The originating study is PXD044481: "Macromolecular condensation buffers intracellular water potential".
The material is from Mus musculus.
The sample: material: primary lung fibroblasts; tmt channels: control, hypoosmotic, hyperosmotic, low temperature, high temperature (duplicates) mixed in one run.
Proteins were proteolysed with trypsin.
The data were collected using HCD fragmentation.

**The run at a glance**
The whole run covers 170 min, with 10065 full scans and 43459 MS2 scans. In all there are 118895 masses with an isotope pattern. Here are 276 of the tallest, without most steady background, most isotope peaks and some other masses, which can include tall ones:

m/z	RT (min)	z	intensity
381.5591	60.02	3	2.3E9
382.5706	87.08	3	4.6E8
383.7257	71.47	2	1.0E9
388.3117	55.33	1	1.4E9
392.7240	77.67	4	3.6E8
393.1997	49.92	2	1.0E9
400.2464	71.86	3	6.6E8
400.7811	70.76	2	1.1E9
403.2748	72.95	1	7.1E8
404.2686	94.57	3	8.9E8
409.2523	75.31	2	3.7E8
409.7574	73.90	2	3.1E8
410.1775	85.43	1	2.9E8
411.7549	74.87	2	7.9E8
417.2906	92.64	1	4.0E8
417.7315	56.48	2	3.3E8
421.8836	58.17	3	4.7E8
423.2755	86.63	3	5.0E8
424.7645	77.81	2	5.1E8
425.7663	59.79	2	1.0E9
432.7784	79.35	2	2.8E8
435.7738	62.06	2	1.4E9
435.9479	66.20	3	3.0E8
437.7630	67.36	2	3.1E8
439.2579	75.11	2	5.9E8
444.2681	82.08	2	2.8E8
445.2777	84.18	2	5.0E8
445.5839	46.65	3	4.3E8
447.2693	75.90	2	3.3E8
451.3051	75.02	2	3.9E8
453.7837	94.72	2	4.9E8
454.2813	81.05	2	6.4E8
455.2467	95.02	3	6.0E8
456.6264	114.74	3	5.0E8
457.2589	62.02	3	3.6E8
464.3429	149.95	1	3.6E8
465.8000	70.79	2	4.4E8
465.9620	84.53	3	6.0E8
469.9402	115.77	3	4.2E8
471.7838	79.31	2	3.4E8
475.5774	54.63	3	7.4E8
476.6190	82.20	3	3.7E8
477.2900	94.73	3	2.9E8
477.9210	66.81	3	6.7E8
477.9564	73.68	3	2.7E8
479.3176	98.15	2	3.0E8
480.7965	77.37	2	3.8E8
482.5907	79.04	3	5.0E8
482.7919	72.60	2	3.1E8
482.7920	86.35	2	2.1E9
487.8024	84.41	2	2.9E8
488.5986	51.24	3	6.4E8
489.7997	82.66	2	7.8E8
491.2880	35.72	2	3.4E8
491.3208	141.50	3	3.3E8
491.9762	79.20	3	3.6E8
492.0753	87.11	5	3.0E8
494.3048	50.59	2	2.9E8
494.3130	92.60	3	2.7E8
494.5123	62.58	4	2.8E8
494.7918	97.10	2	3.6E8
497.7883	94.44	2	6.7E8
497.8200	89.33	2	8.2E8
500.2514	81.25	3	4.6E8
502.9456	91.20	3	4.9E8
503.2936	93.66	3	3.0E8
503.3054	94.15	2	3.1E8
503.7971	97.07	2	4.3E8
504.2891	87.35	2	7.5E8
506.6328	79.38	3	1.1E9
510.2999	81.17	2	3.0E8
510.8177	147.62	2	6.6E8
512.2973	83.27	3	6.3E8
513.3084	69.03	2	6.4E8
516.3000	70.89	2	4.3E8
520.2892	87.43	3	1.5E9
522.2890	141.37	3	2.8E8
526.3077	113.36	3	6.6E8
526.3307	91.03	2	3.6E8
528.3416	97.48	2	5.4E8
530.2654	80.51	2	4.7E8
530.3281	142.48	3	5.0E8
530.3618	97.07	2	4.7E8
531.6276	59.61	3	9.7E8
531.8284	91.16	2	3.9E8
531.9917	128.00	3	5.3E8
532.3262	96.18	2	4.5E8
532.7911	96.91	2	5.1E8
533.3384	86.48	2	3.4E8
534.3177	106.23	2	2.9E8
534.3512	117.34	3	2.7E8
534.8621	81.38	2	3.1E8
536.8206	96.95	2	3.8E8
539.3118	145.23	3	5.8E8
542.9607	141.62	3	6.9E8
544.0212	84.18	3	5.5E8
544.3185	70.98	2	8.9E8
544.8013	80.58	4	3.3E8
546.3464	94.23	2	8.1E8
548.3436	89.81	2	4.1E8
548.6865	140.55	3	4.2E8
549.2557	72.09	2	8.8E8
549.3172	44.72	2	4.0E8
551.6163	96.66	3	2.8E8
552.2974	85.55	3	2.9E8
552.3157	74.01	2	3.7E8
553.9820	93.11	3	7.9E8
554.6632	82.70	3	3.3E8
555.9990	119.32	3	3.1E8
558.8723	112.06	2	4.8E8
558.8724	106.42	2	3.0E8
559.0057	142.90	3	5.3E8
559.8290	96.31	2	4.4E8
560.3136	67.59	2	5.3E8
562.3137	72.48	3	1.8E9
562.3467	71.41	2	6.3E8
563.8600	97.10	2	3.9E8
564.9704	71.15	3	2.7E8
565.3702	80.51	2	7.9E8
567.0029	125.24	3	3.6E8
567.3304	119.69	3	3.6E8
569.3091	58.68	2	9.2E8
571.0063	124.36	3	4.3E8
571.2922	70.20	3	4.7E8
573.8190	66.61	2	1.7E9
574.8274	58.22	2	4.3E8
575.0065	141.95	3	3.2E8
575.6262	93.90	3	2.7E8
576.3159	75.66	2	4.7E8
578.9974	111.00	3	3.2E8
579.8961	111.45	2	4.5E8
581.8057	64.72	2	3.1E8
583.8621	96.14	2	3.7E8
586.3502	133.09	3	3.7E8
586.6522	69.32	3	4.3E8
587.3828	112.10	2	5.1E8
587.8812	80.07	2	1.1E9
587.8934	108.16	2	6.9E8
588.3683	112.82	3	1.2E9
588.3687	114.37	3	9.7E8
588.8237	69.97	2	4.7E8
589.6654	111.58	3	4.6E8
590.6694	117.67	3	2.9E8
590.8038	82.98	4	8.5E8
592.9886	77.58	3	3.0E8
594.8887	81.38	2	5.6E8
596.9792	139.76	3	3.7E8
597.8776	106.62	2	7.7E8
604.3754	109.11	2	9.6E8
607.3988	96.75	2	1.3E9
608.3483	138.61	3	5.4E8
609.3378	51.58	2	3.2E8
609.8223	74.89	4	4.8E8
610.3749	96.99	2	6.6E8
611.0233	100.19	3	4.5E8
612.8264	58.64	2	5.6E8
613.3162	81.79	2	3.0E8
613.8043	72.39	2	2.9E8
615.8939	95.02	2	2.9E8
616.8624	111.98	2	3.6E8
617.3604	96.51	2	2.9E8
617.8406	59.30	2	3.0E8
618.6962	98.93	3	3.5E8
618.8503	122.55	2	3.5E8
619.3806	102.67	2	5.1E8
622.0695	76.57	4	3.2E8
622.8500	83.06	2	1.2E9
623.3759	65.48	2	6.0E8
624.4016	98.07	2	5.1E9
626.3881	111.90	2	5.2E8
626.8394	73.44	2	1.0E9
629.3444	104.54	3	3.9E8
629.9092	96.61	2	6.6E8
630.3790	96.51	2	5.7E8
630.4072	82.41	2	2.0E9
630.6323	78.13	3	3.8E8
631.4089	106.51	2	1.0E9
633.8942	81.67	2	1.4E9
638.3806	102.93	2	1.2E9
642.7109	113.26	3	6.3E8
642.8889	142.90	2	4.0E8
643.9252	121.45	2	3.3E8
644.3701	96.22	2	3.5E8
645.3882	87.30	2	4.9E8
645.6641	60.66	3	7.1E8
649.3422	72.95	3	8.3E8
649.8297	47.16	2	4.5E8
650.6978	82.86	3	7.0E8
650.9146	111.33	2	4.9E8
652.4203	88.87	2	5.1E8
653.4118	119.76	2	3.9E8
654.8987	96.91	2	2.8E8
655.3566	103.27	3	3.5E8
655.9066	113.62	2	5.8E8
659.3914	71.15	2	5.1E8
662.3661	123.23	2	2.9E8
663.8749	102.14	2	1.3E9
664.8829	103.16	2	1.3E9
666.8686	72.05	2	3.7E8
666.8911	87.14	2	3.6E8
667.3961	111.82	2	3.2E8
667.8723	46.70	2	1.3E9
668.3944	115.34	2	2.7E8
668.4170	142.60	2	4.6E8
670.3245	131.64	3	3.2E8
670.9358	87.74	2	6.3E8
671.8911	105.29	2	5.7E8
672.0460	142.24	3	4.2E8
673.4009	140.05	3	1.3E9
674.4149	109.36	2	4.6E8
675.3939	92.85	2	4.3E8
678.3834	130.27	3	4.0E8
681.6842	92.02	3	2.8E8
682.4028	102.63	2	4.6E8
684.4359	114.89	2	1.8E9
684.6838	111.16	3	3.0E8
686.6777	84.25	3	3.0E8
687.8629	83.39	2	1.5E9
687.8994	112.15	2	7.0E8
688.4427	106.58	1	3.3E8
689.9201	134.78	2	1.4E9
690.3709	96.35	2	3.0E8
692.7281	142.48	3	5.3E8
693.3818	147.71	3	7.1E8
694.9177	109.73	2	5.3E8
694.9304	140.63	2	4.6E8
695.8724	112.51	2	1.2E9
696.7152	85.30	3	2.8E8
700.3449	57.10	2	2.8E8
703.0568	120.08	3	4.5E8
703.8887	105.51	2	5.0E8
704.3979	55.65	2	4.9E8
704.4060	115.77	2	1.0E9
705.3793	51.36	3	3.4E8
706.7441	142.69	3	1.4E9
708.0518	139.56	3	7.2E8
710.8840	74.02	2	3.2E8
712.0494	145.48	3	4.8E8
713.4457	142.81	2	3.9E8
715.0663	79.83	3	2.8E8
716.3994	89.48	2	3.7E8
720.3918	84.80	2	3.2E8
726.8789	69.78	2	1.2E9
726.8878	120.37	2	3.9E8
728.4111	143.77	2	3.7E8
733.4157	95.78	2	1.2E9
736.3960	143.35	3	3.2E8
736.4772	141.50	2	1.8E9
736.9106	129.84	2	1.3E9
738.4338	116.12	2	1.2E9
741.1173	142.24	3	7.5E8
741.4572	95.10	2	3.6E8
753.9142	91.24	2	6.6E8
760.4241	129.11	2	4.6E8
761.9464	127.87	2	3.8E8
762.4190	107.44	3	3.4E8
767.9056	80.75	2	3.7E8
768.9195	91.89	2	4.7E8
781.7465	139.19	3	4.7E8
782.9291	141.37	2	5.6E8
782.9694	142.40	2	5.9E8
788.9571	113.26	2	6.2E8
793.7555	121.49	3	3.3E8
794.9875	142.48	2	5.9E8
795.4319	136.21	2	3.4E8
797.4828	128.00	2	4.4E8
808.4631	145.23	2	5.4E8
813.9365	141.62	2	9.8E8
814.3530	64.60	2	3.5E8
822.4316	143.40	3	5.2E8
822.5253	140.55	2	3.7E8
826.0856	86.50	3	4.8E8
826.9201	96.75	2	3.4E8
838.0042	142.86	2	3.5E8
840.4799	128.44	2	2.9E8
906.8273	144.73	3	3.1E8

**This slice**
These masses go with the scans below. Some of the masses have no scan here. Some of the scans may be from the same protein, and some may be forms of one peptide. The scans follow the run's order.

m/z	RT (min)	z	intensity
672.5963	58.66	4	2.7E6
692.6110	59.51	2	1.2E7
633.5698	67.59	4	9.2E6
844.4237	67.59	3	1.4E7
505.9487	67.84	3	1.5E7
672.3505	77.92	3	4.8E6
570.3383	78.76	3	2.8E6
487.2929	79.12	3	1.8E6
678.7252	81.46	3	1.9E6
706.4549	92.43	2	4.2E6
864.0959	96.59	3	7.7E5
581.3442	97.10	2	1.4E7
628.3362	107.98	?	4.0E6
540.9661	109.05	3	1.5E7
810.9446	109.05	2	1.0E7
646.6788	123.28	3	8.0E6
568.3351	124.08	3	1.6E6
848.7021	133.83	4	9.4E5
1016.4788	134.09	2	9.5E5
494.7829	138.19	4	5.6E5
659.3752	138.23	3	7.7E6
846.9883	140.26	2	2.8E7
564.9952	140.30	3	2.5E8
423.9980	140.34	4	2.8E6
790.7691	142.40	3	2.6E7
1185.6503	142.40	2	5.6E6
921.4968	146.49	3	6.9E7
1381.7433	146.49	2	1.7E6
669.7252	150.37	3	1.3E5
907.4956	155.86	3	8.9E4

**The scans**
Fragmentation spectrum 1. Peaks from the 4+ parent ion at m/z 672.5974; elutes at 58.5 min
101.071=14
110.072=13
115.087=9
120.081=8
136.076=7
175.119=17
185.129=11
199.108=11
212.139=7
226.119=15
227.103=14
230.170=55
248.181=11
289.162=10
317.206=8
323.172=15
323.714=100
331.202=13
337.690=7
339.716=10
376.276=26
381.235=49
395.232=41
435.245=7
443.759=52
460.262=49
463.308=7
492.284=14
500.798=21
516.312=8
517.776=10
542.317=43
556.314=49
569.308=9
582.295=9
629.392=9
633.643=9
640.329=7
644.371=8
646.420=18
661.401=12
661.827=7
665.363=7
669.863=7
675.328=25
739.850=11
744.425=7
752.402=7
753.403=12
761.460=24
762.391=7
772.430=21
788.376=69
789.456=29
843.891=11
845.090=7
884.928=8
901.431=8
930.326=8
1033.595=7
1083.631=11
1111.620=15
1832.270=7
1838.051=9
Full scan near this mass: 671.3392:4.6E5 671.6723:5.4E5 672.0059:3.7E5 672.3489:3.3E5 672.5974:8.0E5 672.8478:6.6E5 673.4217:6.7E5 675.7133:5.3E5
Top candidate: [TMT6plex]-RFQQPPQPEGEEDASDGGRK[TMT6plex] via the M+1 peak - 0.99
Protein: RNA cytosine C(5)-methyltransferase NSUN2 (Nsun2, Q1HFZ0)
Annotated peaks: 101.071: immonium Q, 120.081: immonium F, 199.108: internal PE-CO, 226.119: internal QP, 227.103: internal PE, 230.170: whole tag, 323.172: internal QPP, 323.714: y_4++, 331.202: b_3++, 376.276: y_1, 395.232: b_4++, 435.245: b_5-NH3++, 443.759: b_5++, 460.262: y_7++, 492.284: b_6++, 516.312: b_2-NH3, 517.776: y_8++, 556.314: b_7++, 582.295: y_9++, 629.392: y_4-NH3, 644.371: b_3-NH3, 646.420: y_4, 661.401: b_3, 675.328: y_11++, 739.850: y_12++, 744.425: y_5-NH3, 761.460: a_4, 762.391: b_11++, 772.430: b_4-NH3, 788.376: y_13++, 789.456: b_4, 843.891: y_14-NH3++, 1083.631: a_7, 1111.620: b_7

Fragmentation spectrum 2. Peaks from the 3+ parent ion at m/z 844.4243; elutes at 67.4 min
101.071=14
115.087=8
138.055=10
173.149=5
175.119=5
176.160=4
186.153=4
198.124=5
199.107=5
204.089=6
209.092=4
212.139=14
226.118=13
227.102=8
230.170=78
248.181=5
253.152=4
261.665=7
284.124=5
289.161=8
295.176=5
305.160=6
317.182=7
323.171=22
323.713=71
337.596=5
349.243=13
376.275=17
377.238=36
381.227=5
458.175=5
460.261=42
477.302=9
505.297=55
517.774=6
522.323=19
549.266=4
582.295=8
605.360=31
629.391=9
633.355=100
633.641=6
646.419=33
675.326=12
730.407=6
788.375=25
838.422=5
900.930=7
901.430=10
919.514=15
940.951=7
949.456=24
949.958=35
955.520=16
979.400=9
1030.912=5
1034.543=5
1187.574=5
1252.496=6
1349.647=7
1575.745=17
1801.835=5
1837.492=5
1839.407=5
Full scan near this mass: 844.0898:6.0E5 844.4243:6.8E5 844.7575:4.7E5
Top candidate: [TMT6plex]-FQQPPQPEGEEDASDGGRK[TMT6plex] via the M+1 peak - 0.99
Protein: RNA cytosine C(5)-methyltransferase NSUN2 (Nsun2, Q1HFZ0)
Annotated peaks: 101.071: immonium Q, 198.124: internal QP-CO, 199.107: internal PE-CO, 209.092: internal PE-H2O, 226.118: internal QP, 227.102: internal PE, 230.170: whole tag, 284.124: internal PEG, 323.171: internal QPP, 323.713: y_4++, 349.243: a_1, 376.275: y_1, 377.238: b_1, 381.227: y_5++, 460.261: y_7++, 477.302: a_2, 505.297: b_2, 517.774: y_8++, 549.266: internal PPQPE, 582.295: y_9++, 605.360: a_3, 629.391: y_4-NH3, 633.355: b_3, 646.419: y_4, 675.326: y_11++, 730.407: b_4, 788.375: y_13++, 900.930: y_15++, 901.430: y_15++ M+1, 919.514: y_7, 940.951: y_16-NH3++, 949.456: y_16++, 949.958: y_16++ M+1, 955.520: b_6, 1034.543: y_8, 1349.647: y_11, 1575.745: y_13

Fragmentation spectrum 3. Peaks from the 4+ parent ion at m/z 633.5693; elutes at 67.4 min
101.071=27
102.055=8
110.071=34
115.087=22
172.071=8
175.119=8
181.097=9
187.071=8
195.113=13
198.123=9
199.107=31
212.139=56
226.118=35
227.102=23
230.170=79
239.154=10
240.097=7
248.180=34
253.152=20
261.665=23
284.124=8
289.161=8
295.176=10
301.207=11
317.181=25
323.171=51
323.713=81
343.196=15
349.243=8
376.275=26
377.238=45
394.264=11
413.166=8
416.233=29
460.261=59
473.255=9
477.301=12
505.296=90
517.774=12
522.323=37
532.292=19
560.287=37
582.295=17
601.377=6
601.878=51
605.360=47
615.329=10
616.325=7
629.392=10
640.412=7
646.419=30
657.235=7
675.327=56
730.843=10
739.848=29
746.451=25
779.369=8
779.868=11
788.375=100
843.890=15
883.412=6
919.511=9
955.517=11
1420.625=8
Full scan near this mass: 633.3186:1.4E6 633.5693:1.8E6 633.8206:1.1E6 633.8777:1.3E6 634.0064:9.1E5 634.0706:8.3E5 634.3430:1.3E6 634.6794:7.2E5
Top candidate: [TMT6plex]-FQQPPQPEGEEDASDGGRK[TMT6plex] via the M+1 peak - 0.99
Protein: RNA cytosine C(5)-methyltransferase NSUN2 (Nsun2, Q1HFZ0)
Annotated peaks: 101.071: immonium Q, 102.055: immonium E, 187.071: internal EG, 195.113: internal PP, 198.123: internal QP-CO, 199.107: internal PE-CO, 226.118: internal QP, 227.102: internal PE, 230.170: whole tag, 284.124: internal PEG, 323.171: internal QPP, 323.713: y_4++, 349.243: a_1, 376.275: y_1, 377.238: b_1, 413.166: internal PEGE, 416.233: y_6-NH3++, 460.261: y_7++, 477.301: a_2, 505.296: b_2, 517.774: y_8++, 582.295: y_9++, 605.360: a_3, 616.325: b_3-NH3, 629.392: y_4-NH3, 646.419: y_4, 657.235: internal PEGEED, 675.327: y_11++, 730.843: y_12-H2O++, 739.848: y_12++, 779.369: y_13-H2O++, 779.868: y_13-NH3++, 788.375: y_13++, 843.890: y_14-NH3++, 919.511: y_7, 955.517: b_6

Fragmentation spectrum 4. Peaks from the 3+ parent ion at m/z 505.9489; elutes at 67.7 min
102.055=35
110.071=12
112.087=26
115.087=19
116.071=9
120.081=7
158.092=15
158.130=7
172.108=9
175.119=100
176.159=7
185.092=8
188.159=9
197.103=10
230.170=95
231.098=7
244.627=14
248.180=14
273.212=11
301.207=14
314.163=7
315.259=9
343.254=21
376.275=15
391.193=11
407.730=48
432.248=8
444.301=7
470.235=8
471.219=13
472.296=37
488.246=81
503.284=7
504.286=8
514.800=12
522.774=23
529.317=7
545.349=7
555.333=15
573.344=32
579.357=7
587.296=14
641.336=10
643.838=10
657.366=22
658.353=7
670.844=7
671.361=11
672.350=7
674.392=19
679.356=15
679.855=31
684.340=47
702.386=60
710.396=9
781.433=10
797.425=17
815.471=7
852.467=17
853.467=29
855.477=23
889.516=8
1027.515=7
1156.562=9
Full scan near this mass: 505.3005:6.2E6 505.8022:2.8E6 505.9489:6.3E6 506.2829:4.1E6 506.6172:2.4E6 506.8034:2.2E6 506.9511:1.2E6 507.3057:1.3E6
Top candidate: [TMT6plex]-LETELGRPSER - 0.99
Protein: Myotubularin-related protein 5 (Sbf1, Q6ZPE2)
Annotated peaks: 102.055: immonium E, 112.087: immonium R-NH3, 158.092: y_1-NH3, 175.119: y_1, 185.092: internal PS, 230.170: whole tag, 231.098: internal ET, 244.627: y_4++, 314.163: y_5-NH3++, 315.259: a_1, 343.254: b_1, 391.193: y_3, 407.730: y_7++, 444.301: a_2, 470.235: y_4-H2O, 471.219: y_4-NH3, 472.296: b_2, 488.246: y_4, 514.800: b_7++, 522.774: y_9++, 545.349: a_3, 555.333: b_3-H2O, 573.344: b_3, 587.296: y_10++, 671.361: b_10++, 674.392: a_4, 684.340: y_6-NH3, 702.386: b_4, 797.425: y_7-NH3, 815.471: b_5, 1027.515: y_9-NH3, 1156.562: y_10-NH3

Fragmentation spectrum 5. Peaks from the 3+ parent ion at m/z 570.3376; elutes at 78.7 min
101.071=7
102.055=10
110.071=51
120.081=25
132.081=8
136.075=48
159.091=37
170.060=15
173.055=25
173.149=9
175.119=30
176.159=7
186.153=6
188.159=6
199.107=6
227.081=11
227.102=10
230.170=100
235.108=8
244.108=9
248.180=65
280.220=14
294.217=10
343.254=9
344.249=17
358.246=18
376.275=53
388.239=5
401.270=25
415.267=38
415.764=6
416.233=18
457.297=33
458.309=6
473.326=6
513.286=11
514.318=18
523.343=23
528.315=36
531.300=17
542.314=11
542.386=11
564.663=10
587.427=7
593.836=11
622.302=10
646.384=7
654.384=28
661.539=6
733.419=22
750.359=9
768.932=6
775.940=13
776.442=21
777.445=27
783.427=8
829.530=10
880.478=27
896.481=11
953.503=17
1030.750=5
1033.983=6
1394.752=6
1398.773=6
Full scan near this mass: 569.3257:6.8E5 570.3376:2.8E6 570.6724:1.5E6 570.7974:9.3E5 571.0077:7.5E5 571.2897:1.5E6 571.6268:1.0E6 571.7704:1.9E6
Top candidate: [TMT6plex]-K[TMT6plex]QNPEMFK[TMT6plex] - 0.99
Protein: Ubiquitin-conjugating enzyme E2 K (Ube2k, P61087)
Annotated peaks: 101.071: immonium Q, 102.055: immonium E, 120.081: immonium F, 230.170: whole tag, 294.217: b_1++, 358.246: b_2++, 376.275: y_1, 415.267: b_3++, 523.343: y_2, 528.315: b_5++, 564.663: p-NH3+++, 587.427: b_1, 593.836: b_6++, 654.384: y_3, 783.427: y_4, 829.530: b_3, 880.478: y_5

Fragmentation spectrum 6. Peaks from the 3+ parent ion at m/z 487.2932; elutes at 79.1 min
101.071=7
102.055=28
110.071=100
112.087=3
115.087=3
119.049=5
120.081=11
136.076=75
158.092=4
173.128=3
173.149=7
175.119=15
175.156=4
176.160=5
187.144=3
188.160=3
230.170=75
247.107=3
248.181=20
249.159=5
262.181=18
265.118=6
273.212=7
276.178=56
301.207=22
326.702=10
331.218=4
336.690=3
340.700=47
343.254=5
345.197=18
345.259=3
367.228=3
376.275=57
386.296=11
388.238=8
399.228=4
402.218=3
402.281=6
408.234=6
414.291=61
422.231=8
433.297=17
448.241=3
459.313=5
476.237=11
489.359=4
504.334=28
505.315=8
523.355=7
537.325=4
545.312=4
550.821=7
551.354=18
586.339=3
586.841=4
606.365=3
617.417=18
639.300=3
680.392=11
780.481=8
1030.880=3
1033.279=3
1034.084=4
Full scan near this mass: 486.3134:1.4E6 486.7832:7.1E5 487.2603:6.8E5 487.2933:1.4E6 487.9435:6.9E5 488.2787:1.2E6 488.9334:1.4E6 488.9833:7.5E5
Top candidate: [TMT6plex]-AIHEYLQK[TMT6plex] - 0.99
Protein: Nesprin-1 (Syne1, Q6ZWR6)
Annotated peaks: 101.071: immonium Q, 102.055: immonium E, 110.071: immonium H, 136.076: immonium Y, 230.170: whole tag, 273.212: a_1, 276.178: b_3++, 301.207: b_1, 340.700: b_4++, 376.275: y_1, 386.296: a_2, 414.291: b_2, 422.231: b_5++, 504.334: y_2, 523.355: a_3, 551.354: b_3, 617.417: y_3, 680.392: b_4, 780.481: y_4

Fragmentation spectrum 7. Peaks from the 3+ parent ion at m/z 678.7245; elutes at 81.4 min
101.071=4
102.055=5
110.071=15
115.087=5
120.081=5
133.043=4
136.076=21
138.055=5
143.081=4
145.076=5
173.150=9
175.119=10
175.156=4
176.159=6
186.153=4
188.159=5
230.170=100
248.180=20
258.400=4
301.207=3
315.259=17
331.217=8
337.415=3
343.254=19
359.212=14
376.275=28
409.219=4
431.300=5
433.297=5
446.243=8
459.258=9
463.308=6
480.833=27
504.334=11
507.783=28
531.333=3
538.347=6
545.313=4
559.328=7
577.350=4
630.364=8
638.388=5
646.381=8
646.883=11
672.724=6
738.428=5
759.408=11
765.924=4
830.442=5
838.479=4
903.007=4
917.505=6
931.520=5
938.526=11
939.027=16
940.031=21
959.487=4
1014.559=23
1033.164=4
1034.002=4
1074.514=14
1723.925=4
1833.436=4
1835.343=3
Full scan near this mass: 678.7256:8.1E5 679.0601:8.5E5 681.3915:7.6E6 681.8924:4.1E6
Top candidate: [TMT6plex]-ESLAEAEDVK[TMT6plex]QK[TMT6plex] - 0.99
Protein: DNA ligase (Lig1, Q3U4X8)
Annotated peaks: 101.071: immonium Q, 102.055: immonium E, 230.170: whole tag, 331.217: a_1, 359.212: b_1, 376.275: y_1, 431.300: y_3++, 446.243: b_2, 480.833: y_4++, 504.334: y_2, 531.333: a_3, 538.347: y_5++, 559.328: b_3, 630.364: b_4, 638.388: y_7++, 672.724: p-H2O+++, 738.428: y_9++, 759.408: b_5, 765.924: b_10++, 830.442: b_6, 838.479: y_11++, 959.487: b_7, 1074.514: b_8

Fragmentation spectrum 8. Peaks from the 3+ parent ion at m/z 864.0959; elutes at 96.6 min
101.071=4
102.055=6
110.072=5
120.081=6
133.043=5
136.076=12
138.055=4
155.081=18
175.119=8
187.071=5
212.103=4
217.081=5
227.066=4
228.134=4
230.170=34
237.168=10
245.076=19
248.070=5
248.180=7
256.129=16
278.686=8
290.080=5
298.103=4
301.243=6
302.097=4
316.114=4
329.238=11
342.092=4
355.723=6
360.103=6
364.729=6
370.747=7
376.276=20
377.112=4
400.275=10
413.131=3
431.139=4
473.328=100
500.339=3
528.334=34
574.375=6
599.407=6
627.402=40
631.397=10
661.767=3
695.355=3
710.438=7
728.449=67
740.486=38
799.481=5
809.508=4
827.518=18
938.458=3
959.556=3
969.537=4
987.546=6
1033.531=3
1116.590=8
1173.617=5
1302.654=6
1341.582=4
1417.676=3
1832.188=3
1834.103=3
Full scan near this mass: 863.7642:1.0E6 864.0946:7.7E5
Top candidate: [TMT6plex]-VAQVLSC[Carbamidomethyl]EGEDEDEAPGTPK[TMT6plex] via the M+1 peak - 0.99
Protein: DNA ligase (Lig1, Q3U4X8)
Annotated peaks: 101.071: immonium Q, 102.055: immonium E, 133.043: immonium C(cam), 155.081: internal PG, 187.071: internal EG, 217.081: internal ED-CO, 227.066: internal ED-H2O, 228.134: internal QV, 230.170: whole tag, 237.168: y_2++, 245.076: internal ED, 248.070: internal SC[Carbamidomethyl], 256.129: internal PGT, 278.686: y_3-H2O++, 290.080: internal C[Carbamidomethyl]E, 298.103: internal EGE-H2O, 301.243: a_1, 302.097: internal GED, 316.114: internal EGE, 329.238: b_1, 342.092: internal DED-H2O, 355.723: y_5-H2O++, 360.103: internal DED, 364.729: y_5++, 376.276: y_1, 377.112: internal SC[Carbamidomethyl]E, 400.275: b_2, 431.139: internal EGED, 473.328: y_2, 500.339: a_3, 528.334: b_3, 574.375: y_3, 599.407: a_4, 627.402: b_4, 631.397: y_4, 710.438: y_5-H2O, 728.449: y_5, 740.486: b_5, 799.481: y_6, 809.508: b_6-H2O, 827.518: b_6, 959.556: a_7, 969.537: b_7-H2O, 987.546: b_7, 1116.590: b_8, 1173.617: b_9, 1302.654: b_10, 1417.676: b_11

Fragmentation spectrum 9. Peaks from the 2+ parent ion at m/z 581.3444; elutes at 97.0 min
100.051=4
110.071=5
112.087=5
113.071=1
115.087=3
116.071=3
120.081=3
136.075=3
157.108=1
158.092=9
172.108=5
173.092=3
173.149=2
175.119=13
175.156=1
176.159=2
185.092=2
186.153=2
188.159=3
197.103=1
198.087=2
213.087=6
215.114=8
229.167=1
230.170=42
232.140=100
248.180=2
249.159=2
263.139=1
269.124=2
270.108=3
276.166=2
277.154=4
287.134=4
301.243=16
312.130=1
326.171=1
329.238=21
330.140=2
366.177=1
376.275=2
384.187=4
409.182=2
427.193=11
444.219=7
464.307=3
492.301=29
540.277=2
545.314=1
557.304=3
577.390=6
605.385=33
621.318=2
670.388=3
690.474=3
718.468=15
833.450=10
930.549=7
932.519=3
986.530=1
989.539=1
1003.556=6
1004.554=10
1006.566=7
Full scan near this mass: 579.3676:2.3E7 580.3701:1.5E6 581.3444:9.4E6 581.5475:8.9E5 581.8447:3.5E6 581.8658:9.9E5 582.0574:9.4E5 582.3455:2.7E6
Top candidate: [TMT6plex]-VYLLPDGR - 0.99
Protein: Myotubularin-related protein 5 (Sbf1, Q6ZPE2)
Annotated peaks: 112.087: immonium R-NH3, 136.075: immonium Y, 157.108: y_1-H2O, 158.092: y_1-NH3, 175.119: y_1, 185.092: internal PD-CO, 213.087: internal PD, 215.114: y_2-NH3, 230.170: whole tag, 232.140: y_2, 249.159: internal YL-CO, 270.108: internal PDG, 277.154: internal YL, 301.243: a_1, 326.171: internal LPD, 329.238: b_1, 330.140: y_3-NH3, 427.193: y_4-NH3, 444.219: y_4, 464.307: a_2, 492.301: b_2, 540.277: y_5-NH3, 557.304: y_5, 577.390: a_3, 605.385: b_3, 670.388: y_6, 690.474: a_4, 718.468: b_4, 833.450: y_7, 930.549: b_6

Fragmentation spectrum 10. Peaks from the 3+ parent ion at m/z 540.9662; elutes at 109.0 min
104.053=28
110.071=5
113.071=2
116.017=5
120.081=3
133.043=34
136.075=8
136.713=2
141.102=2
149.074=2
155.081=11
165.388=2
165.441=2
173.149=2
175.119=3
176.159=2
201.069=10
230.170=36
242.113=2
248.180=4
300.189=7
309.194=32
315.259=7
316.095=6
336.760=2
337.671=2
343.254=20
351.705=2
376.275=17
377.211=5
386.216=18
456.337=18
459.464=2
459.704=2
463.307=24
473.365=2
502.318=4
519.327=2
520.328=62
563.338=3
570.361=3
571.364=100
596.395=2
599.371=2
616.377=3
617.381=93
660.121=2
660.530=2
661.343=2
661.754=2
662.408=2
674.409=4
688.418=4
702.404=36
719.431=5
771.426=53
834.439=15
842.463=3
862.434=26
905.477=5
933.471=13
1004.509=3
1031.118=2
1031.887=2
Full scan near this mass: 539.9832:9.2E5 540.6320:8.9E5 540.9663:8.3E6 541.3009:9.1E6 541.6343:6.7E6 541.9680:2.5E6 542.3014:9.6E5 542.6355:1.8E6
Top candidate: [TMT6plex]-ILDMC[Carbamidomethyl]AAPGSK[TMT6plex] - 0.99
Protein: RNA cytosine C(5)-methyltransferase NSUN2 (Nsun2, Q1HFZ0)
Annotated peaks: 104.053: immonium M, 133.043: immonium C(cam), 155.081: internal PG, 230.170: whole tag, 242.113: internal PGS, 300.189: y_4-H2O++, 309.194: y_4++, 315.259: a_1, 343.254: b_1, 376.275: y_1, 456.337: b_2, 463.307: y_2, 502.318: y_3-H2O, 520.328: y_3, 571.364: b_3, 599.371: y_4-H2O, 617.381: y_4, 674.409: a_4, 688.418: y_5, 702.404: b_4, 834.439: a_5, 862.434: b_5, 905.477: a_6, 933.471: b_6, 1004.509: b_7

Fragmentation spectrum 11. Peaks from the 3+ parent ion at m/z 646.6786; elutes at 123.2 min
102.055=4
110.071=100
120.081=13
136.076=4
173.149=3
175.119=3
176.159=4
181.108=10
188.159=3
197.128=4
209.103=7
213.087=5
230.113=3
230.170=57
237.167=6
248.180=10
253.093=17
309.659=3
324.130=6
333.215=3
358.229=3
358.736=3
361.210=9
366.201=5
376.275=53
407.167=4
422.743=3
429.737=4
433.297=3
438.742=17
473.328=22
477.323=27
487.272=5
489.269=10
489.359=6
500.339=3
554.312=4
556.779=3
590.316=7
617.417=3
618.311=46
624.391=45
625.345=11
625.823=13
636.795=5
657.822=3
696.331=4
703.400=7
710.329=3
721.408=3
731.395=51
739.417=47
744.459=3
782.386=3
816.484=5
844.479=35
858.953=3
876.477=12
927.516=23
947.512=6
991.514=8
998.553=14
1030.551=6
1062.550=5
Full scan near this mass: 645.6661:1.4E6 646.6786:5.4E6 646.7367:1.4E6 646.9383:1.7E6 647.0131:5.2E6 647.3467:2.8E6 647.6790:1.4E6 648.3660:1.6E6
Top candidate: [TMT6plex]-MQELLM[Oxidation]AHDFTK[TMT6plex] - 0.99
Protein: EH domain-containing protein 2 (Ehd2, Q8BH64)
Annotated peaks: 102.055: immonium E, 110.071: immonium H, 120.081: immonium F, 181.108: internal AH-CO, 209.103: internal AH, 230.170: whole tag, 253.093: internal HD, 324.130: internal AHD, 333.215: a_1, 361.210: b_1, 376.275: y_1, 429.737: y_5-H2O++, 438.742: y_5++, 477.323: y_2, 489.269: b_2, 590.316: a_3, 618.311: b_3, 624.391: y_3, 625.345: p-CH4SO+++, 657.822: b_9++, 703.400: a_4, 721.408: y_4-H2O, 731.395: b_4, 739.417: y_4, 816.484: a_5, 844.479: b_5, 876.477: y_5, 927.516: b_6-CH4SO, 947.512: y_6, 991.514: b_6, 998.553: b_7-CH4SO, 1030.551: y_7-CH4SO, 1062.550: b_7

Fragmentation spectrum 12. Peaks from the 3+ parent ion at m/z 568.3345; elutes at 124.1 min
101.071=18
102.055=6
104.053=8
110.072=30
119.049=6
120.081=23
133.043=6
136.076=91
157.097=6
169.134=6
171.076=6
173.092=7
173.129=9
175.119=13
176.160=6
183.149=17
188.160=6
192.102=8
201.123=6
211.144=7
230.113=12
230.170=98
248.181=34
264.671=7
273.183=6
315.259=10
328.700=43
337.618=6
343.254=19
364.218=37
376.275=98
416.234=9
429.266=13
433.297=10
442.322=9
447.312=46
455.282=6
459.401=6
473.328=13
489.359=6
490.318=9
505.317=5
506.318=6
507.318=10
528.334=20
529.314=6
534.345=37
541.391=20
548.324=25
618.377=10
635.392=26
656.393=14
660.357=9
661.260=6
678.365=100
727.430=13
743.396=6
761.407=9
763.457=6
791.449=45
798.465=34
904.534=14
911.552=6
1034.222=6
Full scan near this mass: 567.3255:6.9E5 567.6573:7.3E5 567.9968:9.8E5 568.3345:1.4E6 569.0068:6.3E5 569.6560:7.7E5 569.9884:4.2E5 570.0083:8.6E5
Top candidate: [TMT6plex]-GAAVQAAILMGDK[TMT6plex] - 0.98
Protein: Heat shock 70 kDa protein 1-like (Hspa1l, P16627) (or a close relative)
Annotated peaks: 101.071: immonium Q, 104.053: immonium M, 230.170: whole tag, 376.275: y_1, 429.266: b_3, 528.334: b_4, 548.324: y_3, 656.393: b_5, 727.430: b_6, 798.465: b_7, 911.552: b_8
Apparently also in the isolation window: [TMT6plex]-IYGDIIYTSAK[TMT6plex] [z=3] - 447.312: y_2, 506.318: b_2, 534.345: y_3, 635.392: y_4, 678.365: b_4, 791.449: b_5, 904.534: b_6

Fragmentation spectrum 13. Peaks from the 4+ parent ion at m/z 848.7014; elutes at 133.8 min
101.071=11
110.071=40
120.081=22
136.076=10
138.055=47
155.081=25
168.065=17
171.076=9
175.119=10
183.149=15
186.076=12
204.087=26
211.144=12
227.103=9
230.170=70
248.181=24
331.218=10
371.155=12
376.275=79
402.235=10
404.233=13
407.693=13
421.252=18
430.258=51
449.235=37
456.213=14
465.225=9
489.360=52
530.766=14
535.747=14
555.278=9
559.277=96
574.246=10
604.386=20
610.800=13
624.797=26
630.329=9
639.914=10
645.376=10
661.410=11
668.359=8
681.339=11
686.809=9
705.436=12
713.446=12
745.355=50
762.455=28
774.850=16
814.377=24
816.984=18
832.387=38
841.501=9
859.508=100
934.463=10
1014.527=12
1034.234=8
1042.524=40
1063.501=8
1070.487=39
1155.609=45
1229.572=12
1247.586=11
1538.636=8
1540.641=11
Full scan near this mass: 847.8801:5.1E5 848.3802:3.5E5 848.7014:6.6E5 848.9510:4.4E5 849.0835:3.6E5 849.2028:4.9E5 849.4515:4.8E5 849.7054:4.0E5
Top candidate: [TMT6plex]-SSPEDSPIIPETQVLHEETTIPGTDLK[TMT6plex] - 0.90
Protein: Teneurin-3 (Tenm3, Q9WTS6)
Annotated peaks: 101.071: immonium Q, 110.071: immonium H, 155.081: internal PG, 183.149: internal PI-CO, 211.144: internal PI, 227.103: internal PE, 230.170: whole tag, 371.155: internal PGTD, 376.275: y_1, 404.233: b_2, 421.252: y_6-H2O++, 430.258: y_6++, 489.360: y_2, 555.278: internal PETQV, 604.386: y_3, 630.329: b_4, 668.359: internal PETQVL, 705.436: y_4, 745.355: b_5, 762.455: y_5, 814.377: b_6-H2O, 832.387: b_6, 841.501: y_6-H2O, 859.508: y_6, 1014.527: a_8, 1042.524: b_8, 1155.609: b_9

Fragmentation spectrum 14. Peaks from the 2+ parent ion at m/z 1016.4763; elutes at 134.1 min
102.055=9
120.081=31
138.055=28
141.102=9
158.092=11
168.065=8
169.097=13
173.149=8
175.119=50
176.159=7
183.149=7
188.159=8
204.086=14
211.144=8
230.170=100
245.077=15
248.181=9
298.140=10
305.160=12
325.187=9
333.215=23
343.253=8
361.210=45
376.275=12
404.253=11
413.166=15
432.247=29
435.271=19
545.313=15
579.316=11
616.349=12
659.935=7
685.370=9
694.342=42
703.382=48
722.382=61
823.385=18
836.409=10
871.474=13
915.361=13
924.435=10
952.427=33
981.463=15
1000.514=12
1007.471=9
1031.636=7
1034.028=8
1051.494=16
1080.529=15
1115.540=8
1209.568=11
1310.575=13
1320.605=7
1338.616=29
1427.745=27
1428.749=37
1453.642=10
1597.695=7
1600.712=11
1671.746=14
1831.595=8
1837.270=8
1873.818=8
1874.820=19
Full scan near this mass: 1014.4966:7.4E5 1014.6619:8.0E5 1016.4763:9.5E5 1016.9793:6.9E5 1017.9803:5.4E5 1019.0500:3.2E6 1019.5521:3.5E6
Top candidate: [TMT6plex]-MAFDEEVGSDSAELFR - 0.99
Protein: Myotubularin-related protein 5 (Sbf1, Q6ZPE2)
Annotated peaks: 102.055: immonium E, 120.081: immonium F, 158.092: y_1-NH3, 175.119: y_1, 230.170: whole tag, 245.077: internal DE, 305.160: y_2-NH3, 333.215: a_1, 361.210: b_1, 404.253: a_2, 432.247: b_2, 435.271: y_3, 579.316: b_3, 694.342: b_4, 722.382: y_6, 823.385: b_5, 924.435: y_8, 952.427: b_6, 981.463: y_9, 1007.471: p-H2O++, 1051.494: b_7, 1080.529: y_10, 1209.568: y_11, 1310.575: b_10, 1320.605: y_12-H2O, 1338.616: y_12, 1453.642: y_13, 1597.695: b_13, 1600.712: y_14, 1671.746: y_15
Apparently also in the isolation window: [TMT6plex]-LSDASPAEDEQFVPAPLNVAETSSSVR [z=3] - 545.313: b_3, 616.349: b_4, 703.382: b_5, 836.409: y_8, 871.474: b_7, 1000.514: b_8, 1115.540: b_9, 1427.745: y_14

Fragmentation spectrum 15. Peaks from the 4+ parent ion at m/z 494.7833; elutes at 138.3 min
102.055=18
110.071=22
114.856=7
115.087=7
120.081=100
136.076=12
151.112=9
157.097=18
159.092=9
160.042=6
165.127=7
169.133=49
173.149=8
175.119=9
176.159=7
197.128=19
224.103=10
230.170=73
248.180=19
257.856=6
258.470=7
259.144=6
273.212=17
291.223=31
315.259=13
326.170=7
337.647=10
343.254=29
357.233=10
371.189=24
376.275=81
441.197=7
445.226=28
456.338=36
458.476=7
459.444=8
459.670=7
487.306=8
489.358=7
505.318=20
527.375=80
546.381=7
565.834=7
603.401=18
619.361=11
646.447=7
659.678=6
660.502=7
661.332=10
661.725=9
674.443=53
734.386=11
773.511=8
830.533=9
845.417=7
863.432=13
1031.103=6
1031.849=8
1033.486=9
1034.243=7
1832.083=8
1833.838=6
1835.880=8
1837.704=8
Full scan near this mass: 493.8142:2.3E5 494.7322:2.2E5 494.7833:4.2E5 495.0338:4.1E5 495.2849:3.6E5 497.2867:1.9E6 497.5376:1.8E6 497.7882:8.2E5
Top candidate: [TMT6plex]-IIAFVGSPVEDNEK[TMT6plex] - 0.99
Protein: 26S proteasome non-ATPase regulatory subunit 4 (Psmd4, O35226)
Annotated peaks: 102.055: immonium E, 120.081: immonium F, 157.097: internal VG, 169.133: internal PV-CO, 197.128: internal PV, 230.170: whole tag, 315.259: a_1, 326.170: internal PVE, 343.254: b_1, 376.275: y_1, 441.197: internal PVED, 456.338: b_2, 487.306: y_2-H2O, 505.318: y_2, 527.375: b_3, 619.361: y_3, 646.447: a_4, 674.443: b_4, 734.386: y_4, 773.511: b_5, 830.533: b_6, 845.417: y_5-H2O, 863.432: y_5

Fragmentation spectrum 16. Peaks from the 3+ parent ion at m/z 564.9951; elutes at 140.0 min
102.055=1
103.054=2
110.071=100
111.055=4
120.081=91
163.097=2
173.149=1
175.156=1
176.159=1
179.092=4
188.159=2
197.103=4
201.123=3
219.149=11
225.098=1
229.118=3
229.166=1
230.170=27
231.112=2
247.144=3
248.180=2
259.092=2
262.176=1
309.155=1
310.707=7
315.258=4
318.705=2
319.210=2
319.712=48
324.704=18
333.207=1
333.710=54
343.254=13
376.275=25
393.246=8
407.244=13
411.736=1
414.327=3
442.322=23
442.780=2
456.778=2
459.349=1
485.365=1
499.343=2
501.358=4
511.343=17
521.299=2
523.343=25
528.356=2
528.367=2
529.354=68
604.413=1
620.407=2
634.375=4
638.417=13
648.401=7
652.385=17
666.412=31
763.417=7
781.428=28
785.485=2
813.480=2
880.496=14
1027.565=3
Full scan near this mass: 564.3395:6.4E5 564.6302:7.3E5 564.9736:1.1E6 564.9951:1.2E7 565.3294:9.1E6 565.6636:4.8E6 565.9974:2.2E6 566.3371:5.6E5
Top candidate: [TMT6plex]-LVSHFVEEFK[TMT6plex] - 0.99
Protein: Heat shock 70 kDa protein 1-like (Hspa1l, P16627) (or a close relative)
Annotated peaks: 102.055: immonium E, 110.071: immonium H, 120.081: immonium F, 197.103: internal SH-CO, 201.123: internal VE-CO, 219.149: internal FV-CO, 225.098: internal SH, 229.118: internal VE, 230.170: whole tag, 247.144: internal FV, 259.092: internal EE, 262.176: y_2++, 315.258: a_1, 324.704: b_4-H2O++, 333.710: b_4++, 343.254: b_1, 376.275: y_1, 407.244: b_5++, 414.327: a_2, 442.322: b_2, 456.778: b_6++, 501.358: a_3, 511.343: b_3-H2O, 521.299: b_7++, 523.343: y_2, 529.354: b_3, 634.375: y_3-H2O, 638.417: a_4, 648.401: b_4-H2O, 652.385: y_3, 666.412: b_4, 763.417: y_4-H2O, 781.428: y_4, 785.485: a_5, 813.480: b_5, 880.496: y_5, 1027.565: y_6

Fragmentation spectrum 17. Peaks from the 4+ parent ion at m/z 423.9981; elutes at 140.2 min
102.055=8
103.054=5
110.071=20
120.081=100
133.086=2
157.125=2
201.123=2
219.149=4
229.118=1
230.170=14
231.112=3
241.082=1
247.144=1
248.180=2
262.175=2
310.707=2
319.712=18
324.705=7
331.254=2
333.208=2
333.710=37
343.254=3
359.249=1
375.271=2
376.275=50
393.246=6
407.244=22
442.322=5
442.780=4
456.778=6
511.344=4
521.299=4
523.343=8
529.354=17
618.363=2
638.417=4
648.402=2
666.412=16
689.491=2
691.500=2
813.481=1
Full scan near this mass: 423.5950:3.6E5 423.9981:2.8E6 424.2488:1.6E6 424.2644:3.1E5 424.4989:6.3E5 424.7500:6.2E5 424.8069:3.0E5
The same neutral mass as scan 16, at another charge and at about the same time. The peaks in common include that scan's b_4++, b_5, b_5++, b_6++, b_7++, y_1, y_2 and y_2++.
Top candidate: [TMT6plex]-LVSHFVEEFK[TMT6plex] - 0.99
Protein: Heat shock 70 kDa protein 1-like (Hspa1l, P16627) (or a close relative)
Annotated peaks: 102.055: immonium E, 110.071: immonium H, 120.081: immonium F, 201.123: internal VE-CO, 219.149: internal FV-CO, 229.118: internal VE, 230.170: whole tag, 247.144: internal FV, 262.175: y_2++, 324.705: b_4-H2O++, 333.710: b_4++, 343.254: b_1, 359.249: y_1-NH3, 376.275: y_1, 407.244: b_5++, 442.322: b_2, 456.778: b_6++, 511.344: b_3-H2O, 521.299: b_7++, 523.343: y_2, 529.354: b_3, 638.417: a_4, 648.402: b_4-H2O, 666.412: b_4, 813.481: b_5

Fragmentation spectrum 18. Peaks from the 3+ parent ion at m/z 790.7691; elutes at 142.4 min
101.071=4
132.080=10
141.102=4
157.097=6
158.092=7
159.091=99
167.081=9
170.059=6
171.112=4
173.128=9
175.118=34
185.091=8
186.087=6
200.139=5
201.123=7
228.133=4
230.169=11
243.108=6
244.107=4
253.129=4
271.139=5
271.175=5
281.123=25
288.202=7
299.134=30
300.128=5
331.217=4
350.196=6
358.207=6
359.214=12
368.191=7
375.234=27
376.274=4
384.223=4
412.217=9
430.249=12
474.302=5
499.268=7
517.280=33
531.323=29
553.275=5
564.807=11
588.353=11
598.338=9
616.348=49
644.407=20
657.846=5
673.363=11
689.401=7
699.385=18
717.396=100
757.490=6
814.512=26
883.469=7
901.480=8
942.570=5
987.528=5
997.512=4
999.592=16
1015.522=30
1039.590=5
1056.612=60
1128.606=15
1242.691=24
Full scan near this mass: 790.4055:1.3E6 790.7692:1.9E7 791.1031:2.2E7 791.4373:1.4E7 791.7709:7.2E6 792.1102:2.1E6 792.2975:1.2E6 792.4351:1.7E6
Top candidate: [TMT6plex]-EASVTPSNLWGGQGLLGVSIR - 0.99
Protein: Golgi reassembly-stacking protein 2 (Gorasp2, Q99JX3)
Annotated peaks: 101.071: immonium Q, 157.097: internal GV, 158.092: y_1-NH3, 159.091: immonium W, 167.081: internal PS-H2O, 171.112: internal GL, 173.128: internal VT-CO, 175.118: y_1, 185.091: internal PS, 186.087: internal GQ, 200.139: internal NL-CO, 201.123: internal VT, 228.133: internal NL, 230.169: whole tag, 243.108: internal GGQ, 244.107: internal WG, 271.175: y_2-NH3, 281.123: internal PSN-H2O, 288.202: y_2, 299.134: internal PSN, 300.128: internal GGQG, 331.217: a_1, 358.207: y_3-NH3, 359.214: b_1, 375.234: y_3, 412.217: internal PSNL, 430.249: b_2, 474.302: y_4, 499.268: b_3-H2O, 517.280: b_3, 531.323: y_5, 588.353: a_4, 598.338: b_4-H2O, 616.348: b_4, 644.407: y_6, 689.401: a_5, 699.385: b_5-H2O, 717.396: b_5, 757.490: y_7, 814.512: y_8, 883.469: b_7-H2O, 901.480: b_7, 942.570: y_9, 987.528: a_8, 997.512: b_8-H2O, 999.592: y_10, 1015.522: b_8, 1039.590: y_11-NH3, 1056.612: y_11, 1128.606: b_9, 1242.691: y_12

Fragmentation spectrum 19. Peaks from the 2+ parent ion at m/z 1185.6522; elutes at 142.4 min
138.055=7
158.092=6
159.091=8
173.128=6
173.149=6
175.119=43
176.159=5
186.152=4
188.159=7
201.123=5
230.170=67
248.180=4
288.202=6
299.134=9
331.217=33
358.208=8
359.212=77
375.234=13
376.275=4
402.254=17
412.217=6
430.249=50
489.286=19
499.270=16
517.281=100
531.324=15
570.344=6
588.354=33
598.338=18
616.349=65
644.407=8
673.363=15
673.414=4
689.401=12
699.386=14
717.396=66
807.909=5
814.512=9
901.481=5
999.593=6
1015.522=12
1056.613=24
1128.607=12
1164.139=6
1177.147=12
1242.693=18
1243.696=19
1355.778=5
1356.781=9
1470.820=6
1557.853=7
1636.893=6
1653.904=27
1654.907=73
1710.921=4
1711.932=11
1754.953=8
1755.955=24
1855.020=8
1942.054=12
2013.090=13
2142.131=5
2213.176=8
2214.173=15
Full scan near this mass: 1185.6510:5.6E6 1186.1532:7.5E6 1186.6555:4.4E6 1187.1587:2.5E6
Same neutral mass as scan 18, in a different charge state and at about the same time. Shared peaks include scan 18's y_2, y_3, y_5, y_6, y_8, y_10, y_11 and y_12.
Top candidate: [TMT6plex]-EASVTPSNLWGGQGLLGVSIR - 0.99
Protein: Golgi reassembly-stacking protein 2 (Gorasp2, Q99JX3)
Annotated peaks: 158.092: y_1-NH3, 159.091: immonium W, 173.128: internal VT-CO, 175.119: y_1, 201.123: internal VT, 230.170: whole tag, 288.202: y_2, 299.134: internal PSN, 331.217: a_1, 358.208: y_3-NH3, 359.212: b_1, 375.234: y_3, 402.254: a_2, 412.217: internal PSNL, 430.249: b_2, 489.286: a_3, 499.270: b_3-H2O, 517.281: b_3, 531.324: y_5, 588.354: a_4, 598.338: b_4-H2O, 616.349: b_4, 644.407: y_6, 689.401: a_5, 699.386: b_5-H2O, 717.396: b_5, 814.512: y_8, 901.481: b_7, 999.593: y_10, 1015.522: b_8, 1056.613: y_11, 1128.607: b_9, 1177.147: p-NH3++, 1242.693: y_12, 1243.696: y_12 M+1, 1355.778: y_13, 1653.904: y_16, 1754.953: y_17

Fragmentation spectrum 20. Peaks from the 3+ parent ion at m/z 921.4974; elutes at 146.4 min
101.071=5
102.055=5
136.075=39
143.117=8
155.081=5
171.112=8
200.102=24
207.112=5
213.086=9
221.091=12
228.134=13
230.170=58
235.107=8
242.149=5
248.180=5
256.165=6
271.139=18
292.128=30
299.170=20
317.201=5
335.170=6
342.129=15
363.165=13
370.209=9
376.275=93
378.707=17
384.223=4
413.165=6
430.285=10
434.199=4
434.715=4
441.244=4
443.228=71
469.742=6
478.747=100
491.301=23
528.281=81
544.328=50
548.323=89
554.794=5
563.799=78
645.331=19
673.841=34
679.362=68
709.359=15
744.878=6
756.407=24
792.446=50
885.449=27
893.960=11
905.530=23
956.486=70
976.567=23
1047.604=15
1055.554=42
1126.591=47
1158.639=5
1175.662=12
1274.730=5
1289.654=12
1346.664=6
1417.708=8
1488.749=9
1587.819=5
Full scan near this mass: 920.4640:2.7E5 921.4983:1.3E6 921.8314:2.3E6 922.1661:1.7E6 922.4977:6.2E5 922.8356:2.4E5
Compared with scan 12, this peptide measures about 1059.49 Da heavier. Recurring here: scan 12's y_1 and y_3. Moved by the same mass: scan 12's b_3 to 1488.749 (b_13 here), b_4 to 1587.819 (b_14 here).
Top candidate: [TMT6plex]-SINPDEAVAYGAAVQAAILMGDK[TMT6plex] - 0.99
Protein: Heat shock 70 kDa protein 1-like (Hspa1l, P16627) (or a close relative)
Annotated peaks: 101.071: immonium Q, 102.055: immonium E, 136.075: immonium Y, 143.117: internal AV-CO, 171.112: internal AV, 200.102: internal QA, 207.112: internal AY-CO, 213.086: internal PD, 221.091: internal YG, 228.134: internal IN, 230.170: whole tag, 235.107: internal AY, 242.149: internal AVA, 256.165: internal AAI, 271.139: internal QAA, 292.128: internal AYG, 299.170: internal AVQ, 317.201: b_1, 342.129: internal PDE, 363.165: internal AYGA, 370.209: internal AAVQ, 376.275: y_1, 384.223: internal QAAI, 413.165: internal PDEA, 430.285: b_2, 491.301: y_2, 544.328: b_3, 548.323: y_3, 679.362: y_4, 756.407: b_5, 792.446: y_5, 885.449: b_6, 905.530: y_6, 956.486: b_7, 976.567: y_7, 1047.604: y_8, 1055.554: b_8, 1126.591: b_9, 1158.639: y_9-NH3, 1175.662: y_9, 1274.730: y_10, 1289.654: b_10, 1346.664: b_11, 1417.708: b_12, 1488.749: b_13, 1587.819: b_14

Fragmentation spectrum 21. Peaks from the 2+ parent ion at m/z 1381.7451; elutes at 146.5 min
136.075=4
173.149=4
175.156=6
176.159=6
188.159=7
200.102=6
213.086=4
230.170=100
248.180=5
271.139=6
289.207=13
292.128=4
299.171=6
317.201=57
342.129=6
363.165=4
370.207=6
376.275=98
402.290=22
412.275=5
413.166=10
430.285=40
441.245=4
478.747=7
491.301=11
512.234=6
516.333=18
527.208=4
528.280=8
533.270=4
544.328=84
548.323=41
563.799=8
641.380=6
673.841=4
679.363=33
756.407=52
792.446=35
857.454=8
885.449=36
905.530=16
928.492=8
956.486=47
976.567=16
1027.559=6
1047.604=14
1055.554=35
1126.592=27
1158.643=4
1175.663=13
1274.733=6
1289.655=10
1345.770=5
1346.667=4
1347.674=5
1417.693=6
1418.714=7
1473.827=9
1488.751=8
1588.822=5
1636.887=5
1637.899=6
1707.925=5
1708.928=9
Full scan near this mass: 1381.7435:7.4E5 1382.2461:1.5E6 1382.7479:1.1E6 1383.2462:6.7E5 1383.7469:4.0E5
Same neutral mass as scan 20, at another charge and at about the same time. Shared peaks include that scan's y_3, y_4, y_5, y_6, y_7, y_8, y_9 and y_10.
Top candidate: [TMT6plex]-SINPDEAVAYGAAVQAAILMGDK[TMT6plex] - 0.99
Protein: Heat shock 70 kDa protein 1-like (Hspa1l, P16627) (or a close relative)
Annotated peaks: 136.075: immonium Y, 200.102: internal QA, 213.086: internal PD, 230.170: whole tag, 271.139: internal QAA, 289.207: a_1, 292.128: internal AYG, 299.171: internal AVQ, 317.201: b_1, 342.129: internal PDE, 363.165: internal AYGA, 370.207: internal AAVQ, 376.275: y_1, 402.290: a_2, 412.275: b_2-H2O, 413.166: internal PDEA, 430.285: b_2, 491.301: y_2, 512.234: internal PDEAV, 516.333: a_3, 544.328: b_3, 548.323: y_3, 641.380: b_4, 679.363: y_4, 756.407: b_5, 792.446: y_5, 857.454: a_6, 885.449: b_6, 905.530: y_6, 928.492: a_7, 956.486: b_7, 976.567: y_7, 1027.559: a_8, 1047.604: y_8, 1055.554: b_8, 1126.592: b_9, 1158.643: y_9-NH3, 1175.663: y_9, 1274.733: y_10, 1289.655: b_10, 1345.770: y_11, 1346.667: b_11, 1347.674: b_11 M+1, 1473.827: y_13, 1488.751: b_13, 1636.887: y_14, 1637.899: y_14 M+1, 1707.925: y_15, 1708.928: y_15 M+1

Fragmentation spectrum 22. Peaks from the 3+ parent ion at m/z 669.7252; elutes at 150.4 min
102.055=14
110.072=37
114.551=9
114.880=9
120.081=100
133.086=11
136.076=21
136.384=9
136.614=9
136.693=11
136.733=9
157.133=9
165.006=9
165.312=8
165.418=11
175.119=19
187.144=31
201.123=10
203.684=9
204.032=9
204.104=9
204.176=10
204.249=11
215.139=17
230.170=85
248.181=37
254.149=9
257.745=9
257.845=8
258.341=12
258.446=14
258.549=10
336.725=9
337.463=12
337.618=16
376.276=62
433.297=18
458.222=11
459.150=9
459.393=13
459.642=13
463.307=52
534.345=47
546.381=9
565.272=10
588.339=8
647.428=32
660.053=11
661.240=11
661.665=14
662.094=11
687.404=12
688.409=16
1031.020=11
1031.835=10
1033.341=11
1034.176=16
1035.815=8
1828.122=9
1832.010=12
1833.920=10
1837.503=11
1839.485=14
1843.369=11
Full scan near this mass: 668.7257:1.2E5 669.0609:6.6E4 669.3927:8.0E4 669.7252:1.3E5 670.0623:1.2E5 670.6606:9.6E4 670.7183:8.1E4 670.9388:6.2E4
Top candidate: no peptide assigned

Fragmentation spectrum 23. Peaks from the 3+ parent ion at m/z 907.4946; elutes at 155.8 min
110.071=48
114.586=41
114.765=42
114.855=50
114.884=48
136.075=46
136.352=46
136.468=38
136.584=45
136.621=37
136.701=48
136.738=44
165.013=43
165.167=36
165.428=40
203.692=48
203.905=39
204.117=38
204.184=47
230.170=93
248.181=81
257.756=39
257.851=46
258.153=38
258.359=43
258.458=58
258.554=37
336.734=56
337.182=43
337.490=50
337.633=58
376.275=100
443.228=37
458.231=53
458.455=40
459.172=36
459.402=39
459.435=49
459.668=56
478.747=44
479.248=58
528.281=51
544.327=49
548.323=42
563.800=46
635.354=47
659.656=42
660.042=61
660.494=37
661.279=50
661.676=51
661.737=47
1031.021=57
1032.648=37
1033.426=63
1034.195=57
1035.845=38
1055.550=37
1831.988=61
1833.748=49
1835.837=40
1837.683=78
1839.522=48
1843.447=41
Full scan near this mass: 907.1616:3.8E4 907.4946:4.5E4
Top candidate: none found

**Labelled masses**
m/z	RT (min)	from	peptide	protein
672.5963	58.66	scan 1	[TMT6plex]-RFQQPPQPEGEEDASDGGRK[TMT6plex] via the M+1 peak	Nsun2
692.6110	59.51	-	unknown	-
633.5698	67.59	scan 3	[TMT6plex]-FQQPPQPEGEEDASDGGRK[TMT6plex] via the M+1 peak	Nsun2
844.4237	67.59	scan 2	[TMT6plex]-FQQPPQPEGEEDASDGGRK[TMT6plex] via the M+1 peak	Nsun2
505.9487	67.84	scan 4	[TMT6plex]-LETELGRPSER	Sbf1
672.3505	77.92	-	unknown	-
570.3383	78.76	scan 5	[TMT6plex]-K[TMT6plex]QNPEMFK[TMT6plex]	Ube2k
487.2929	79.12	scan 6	[TMT6plex]-AIHEYLQK[TMT6plex]	Syne1
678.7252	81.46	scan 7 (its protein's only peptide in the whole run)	[TMT6plex]-ESLAEAEDVK[TMT6plex]QK[TMT6plex]	Lig1 (rests on one peptide)
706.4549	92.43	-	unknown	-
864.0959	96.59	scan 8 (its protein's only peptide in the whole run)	[TMT6plex]-VAQVLSC[Carbamidomethyl]EGEDEDEAPGTPK[TMT6plex] via the M+1 peak	Lig1 (rests on one peptide)
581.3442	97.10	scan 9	[TMT6plex]-VYLLPDGR	Sbf1
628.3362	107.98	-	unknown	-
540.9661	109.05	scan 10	[TMT6plex]-ILDMC[Carbamidomethyl]AAPGSK[TMT6plex]	Nsun2
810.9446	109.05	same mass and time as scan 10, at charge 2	[TMT6plex]-ILDMC[Carbamidomethyl]AAPGSK[TMT6plex]	Nsun2
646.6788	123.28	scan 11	[TMT6plex]-MQELLM[Oxidation]AHDFTK[TMT6plex]	Ehd2
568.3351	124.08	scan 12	[TMT6plex]-GAAVQAAILMGDK[TMT6plex]	Hspa1l (or a close relative)
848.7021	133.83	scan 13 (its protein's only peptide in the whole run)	[TMT6plex]-SSPEDSPIIPETQVLHEETTIPGTDLK[TMT6plex]	Tenm3 (rests on one peptide)
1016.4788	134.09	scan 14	[TMT6plex]-MAFDEEVGSDSAELFR	Sbf1
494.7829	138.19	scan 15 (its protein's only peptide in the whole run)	[TMT6plex]-IIAFVGSPVEDNEK[TMT6plex]	Psmd4 (rests on one peptide)
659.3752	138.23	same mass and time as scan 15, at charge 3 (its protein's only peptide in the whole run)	[TMT6plex]-IIAFVGSPVEDNEK[TMT6plex]	Psmd4 (rests on one peptide)
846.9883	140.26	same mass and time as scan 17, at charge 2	[TMT6plex]-LVSHFVEEFK[TMT6plex]	Hspa1l (or a close relative)
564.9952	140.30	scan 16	[TMT6plex]-LVSHFVEEFK[TMT6plex]	Hspa1l (or a close relative)
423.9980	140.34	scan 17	[TMT6plex]-LVSHFVEEFK[TMT6plex]	Hspa1l (or a close relative)
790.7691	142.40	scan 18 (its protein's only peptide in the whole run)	[TMT6plex]-EASVTPSNLWGGQGLLGVSIR	Gorasp2 (rests on one peptide)
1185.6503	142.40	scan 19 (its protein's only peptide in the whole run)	[TMT6plex]-EASVTPSNLWGGQGLLGVSIR	Gorasp2 (rests on one peptide)
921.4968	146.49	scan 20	[TMT6plex]-SINPDEAVAYGAAVQAAILMGDK[TMT6plex]	Hspa1l (or a close relative)
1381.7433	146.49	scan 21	[TMT6plex]-SINPDEAVAYGAAVQAAILMGDK[TMT6plex]	Hspa1l (or a close relative)
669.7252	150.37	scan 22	unknown	-
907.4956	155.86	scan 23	unknown	-

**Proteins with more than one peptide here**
- Scans 1, 2, 3 and 10: 3 peptides of RNA cytosine C(5)-methyltransferase NSUN2 (Nsun2, Q1HFZ0). These scans cover residues 9-28 and 180-190 of its 757 residues.
- Scans 4, 9 and 14: 3 peptides of Myotubularin-related protein 5 (Sbf1, Q6ZPE2). These scans cover residues 902-909, 993-1008 and 1660-1670 of its 1867 residues.
- Scans 7 and 8: 2 peptides of DNA ligase (Lig1, Q3U4X8). These scans cover residues 76-95 and 176-187 of its 932 residues.
- Scans 12, 16, 17, 20 and 21: 3 peptides of Heat shock 70 kDa protein 1-like (Hspa1l, P16627). These scans cover residues 239-248 and 364-386 of its 641 residues. Each could also come from a close relative.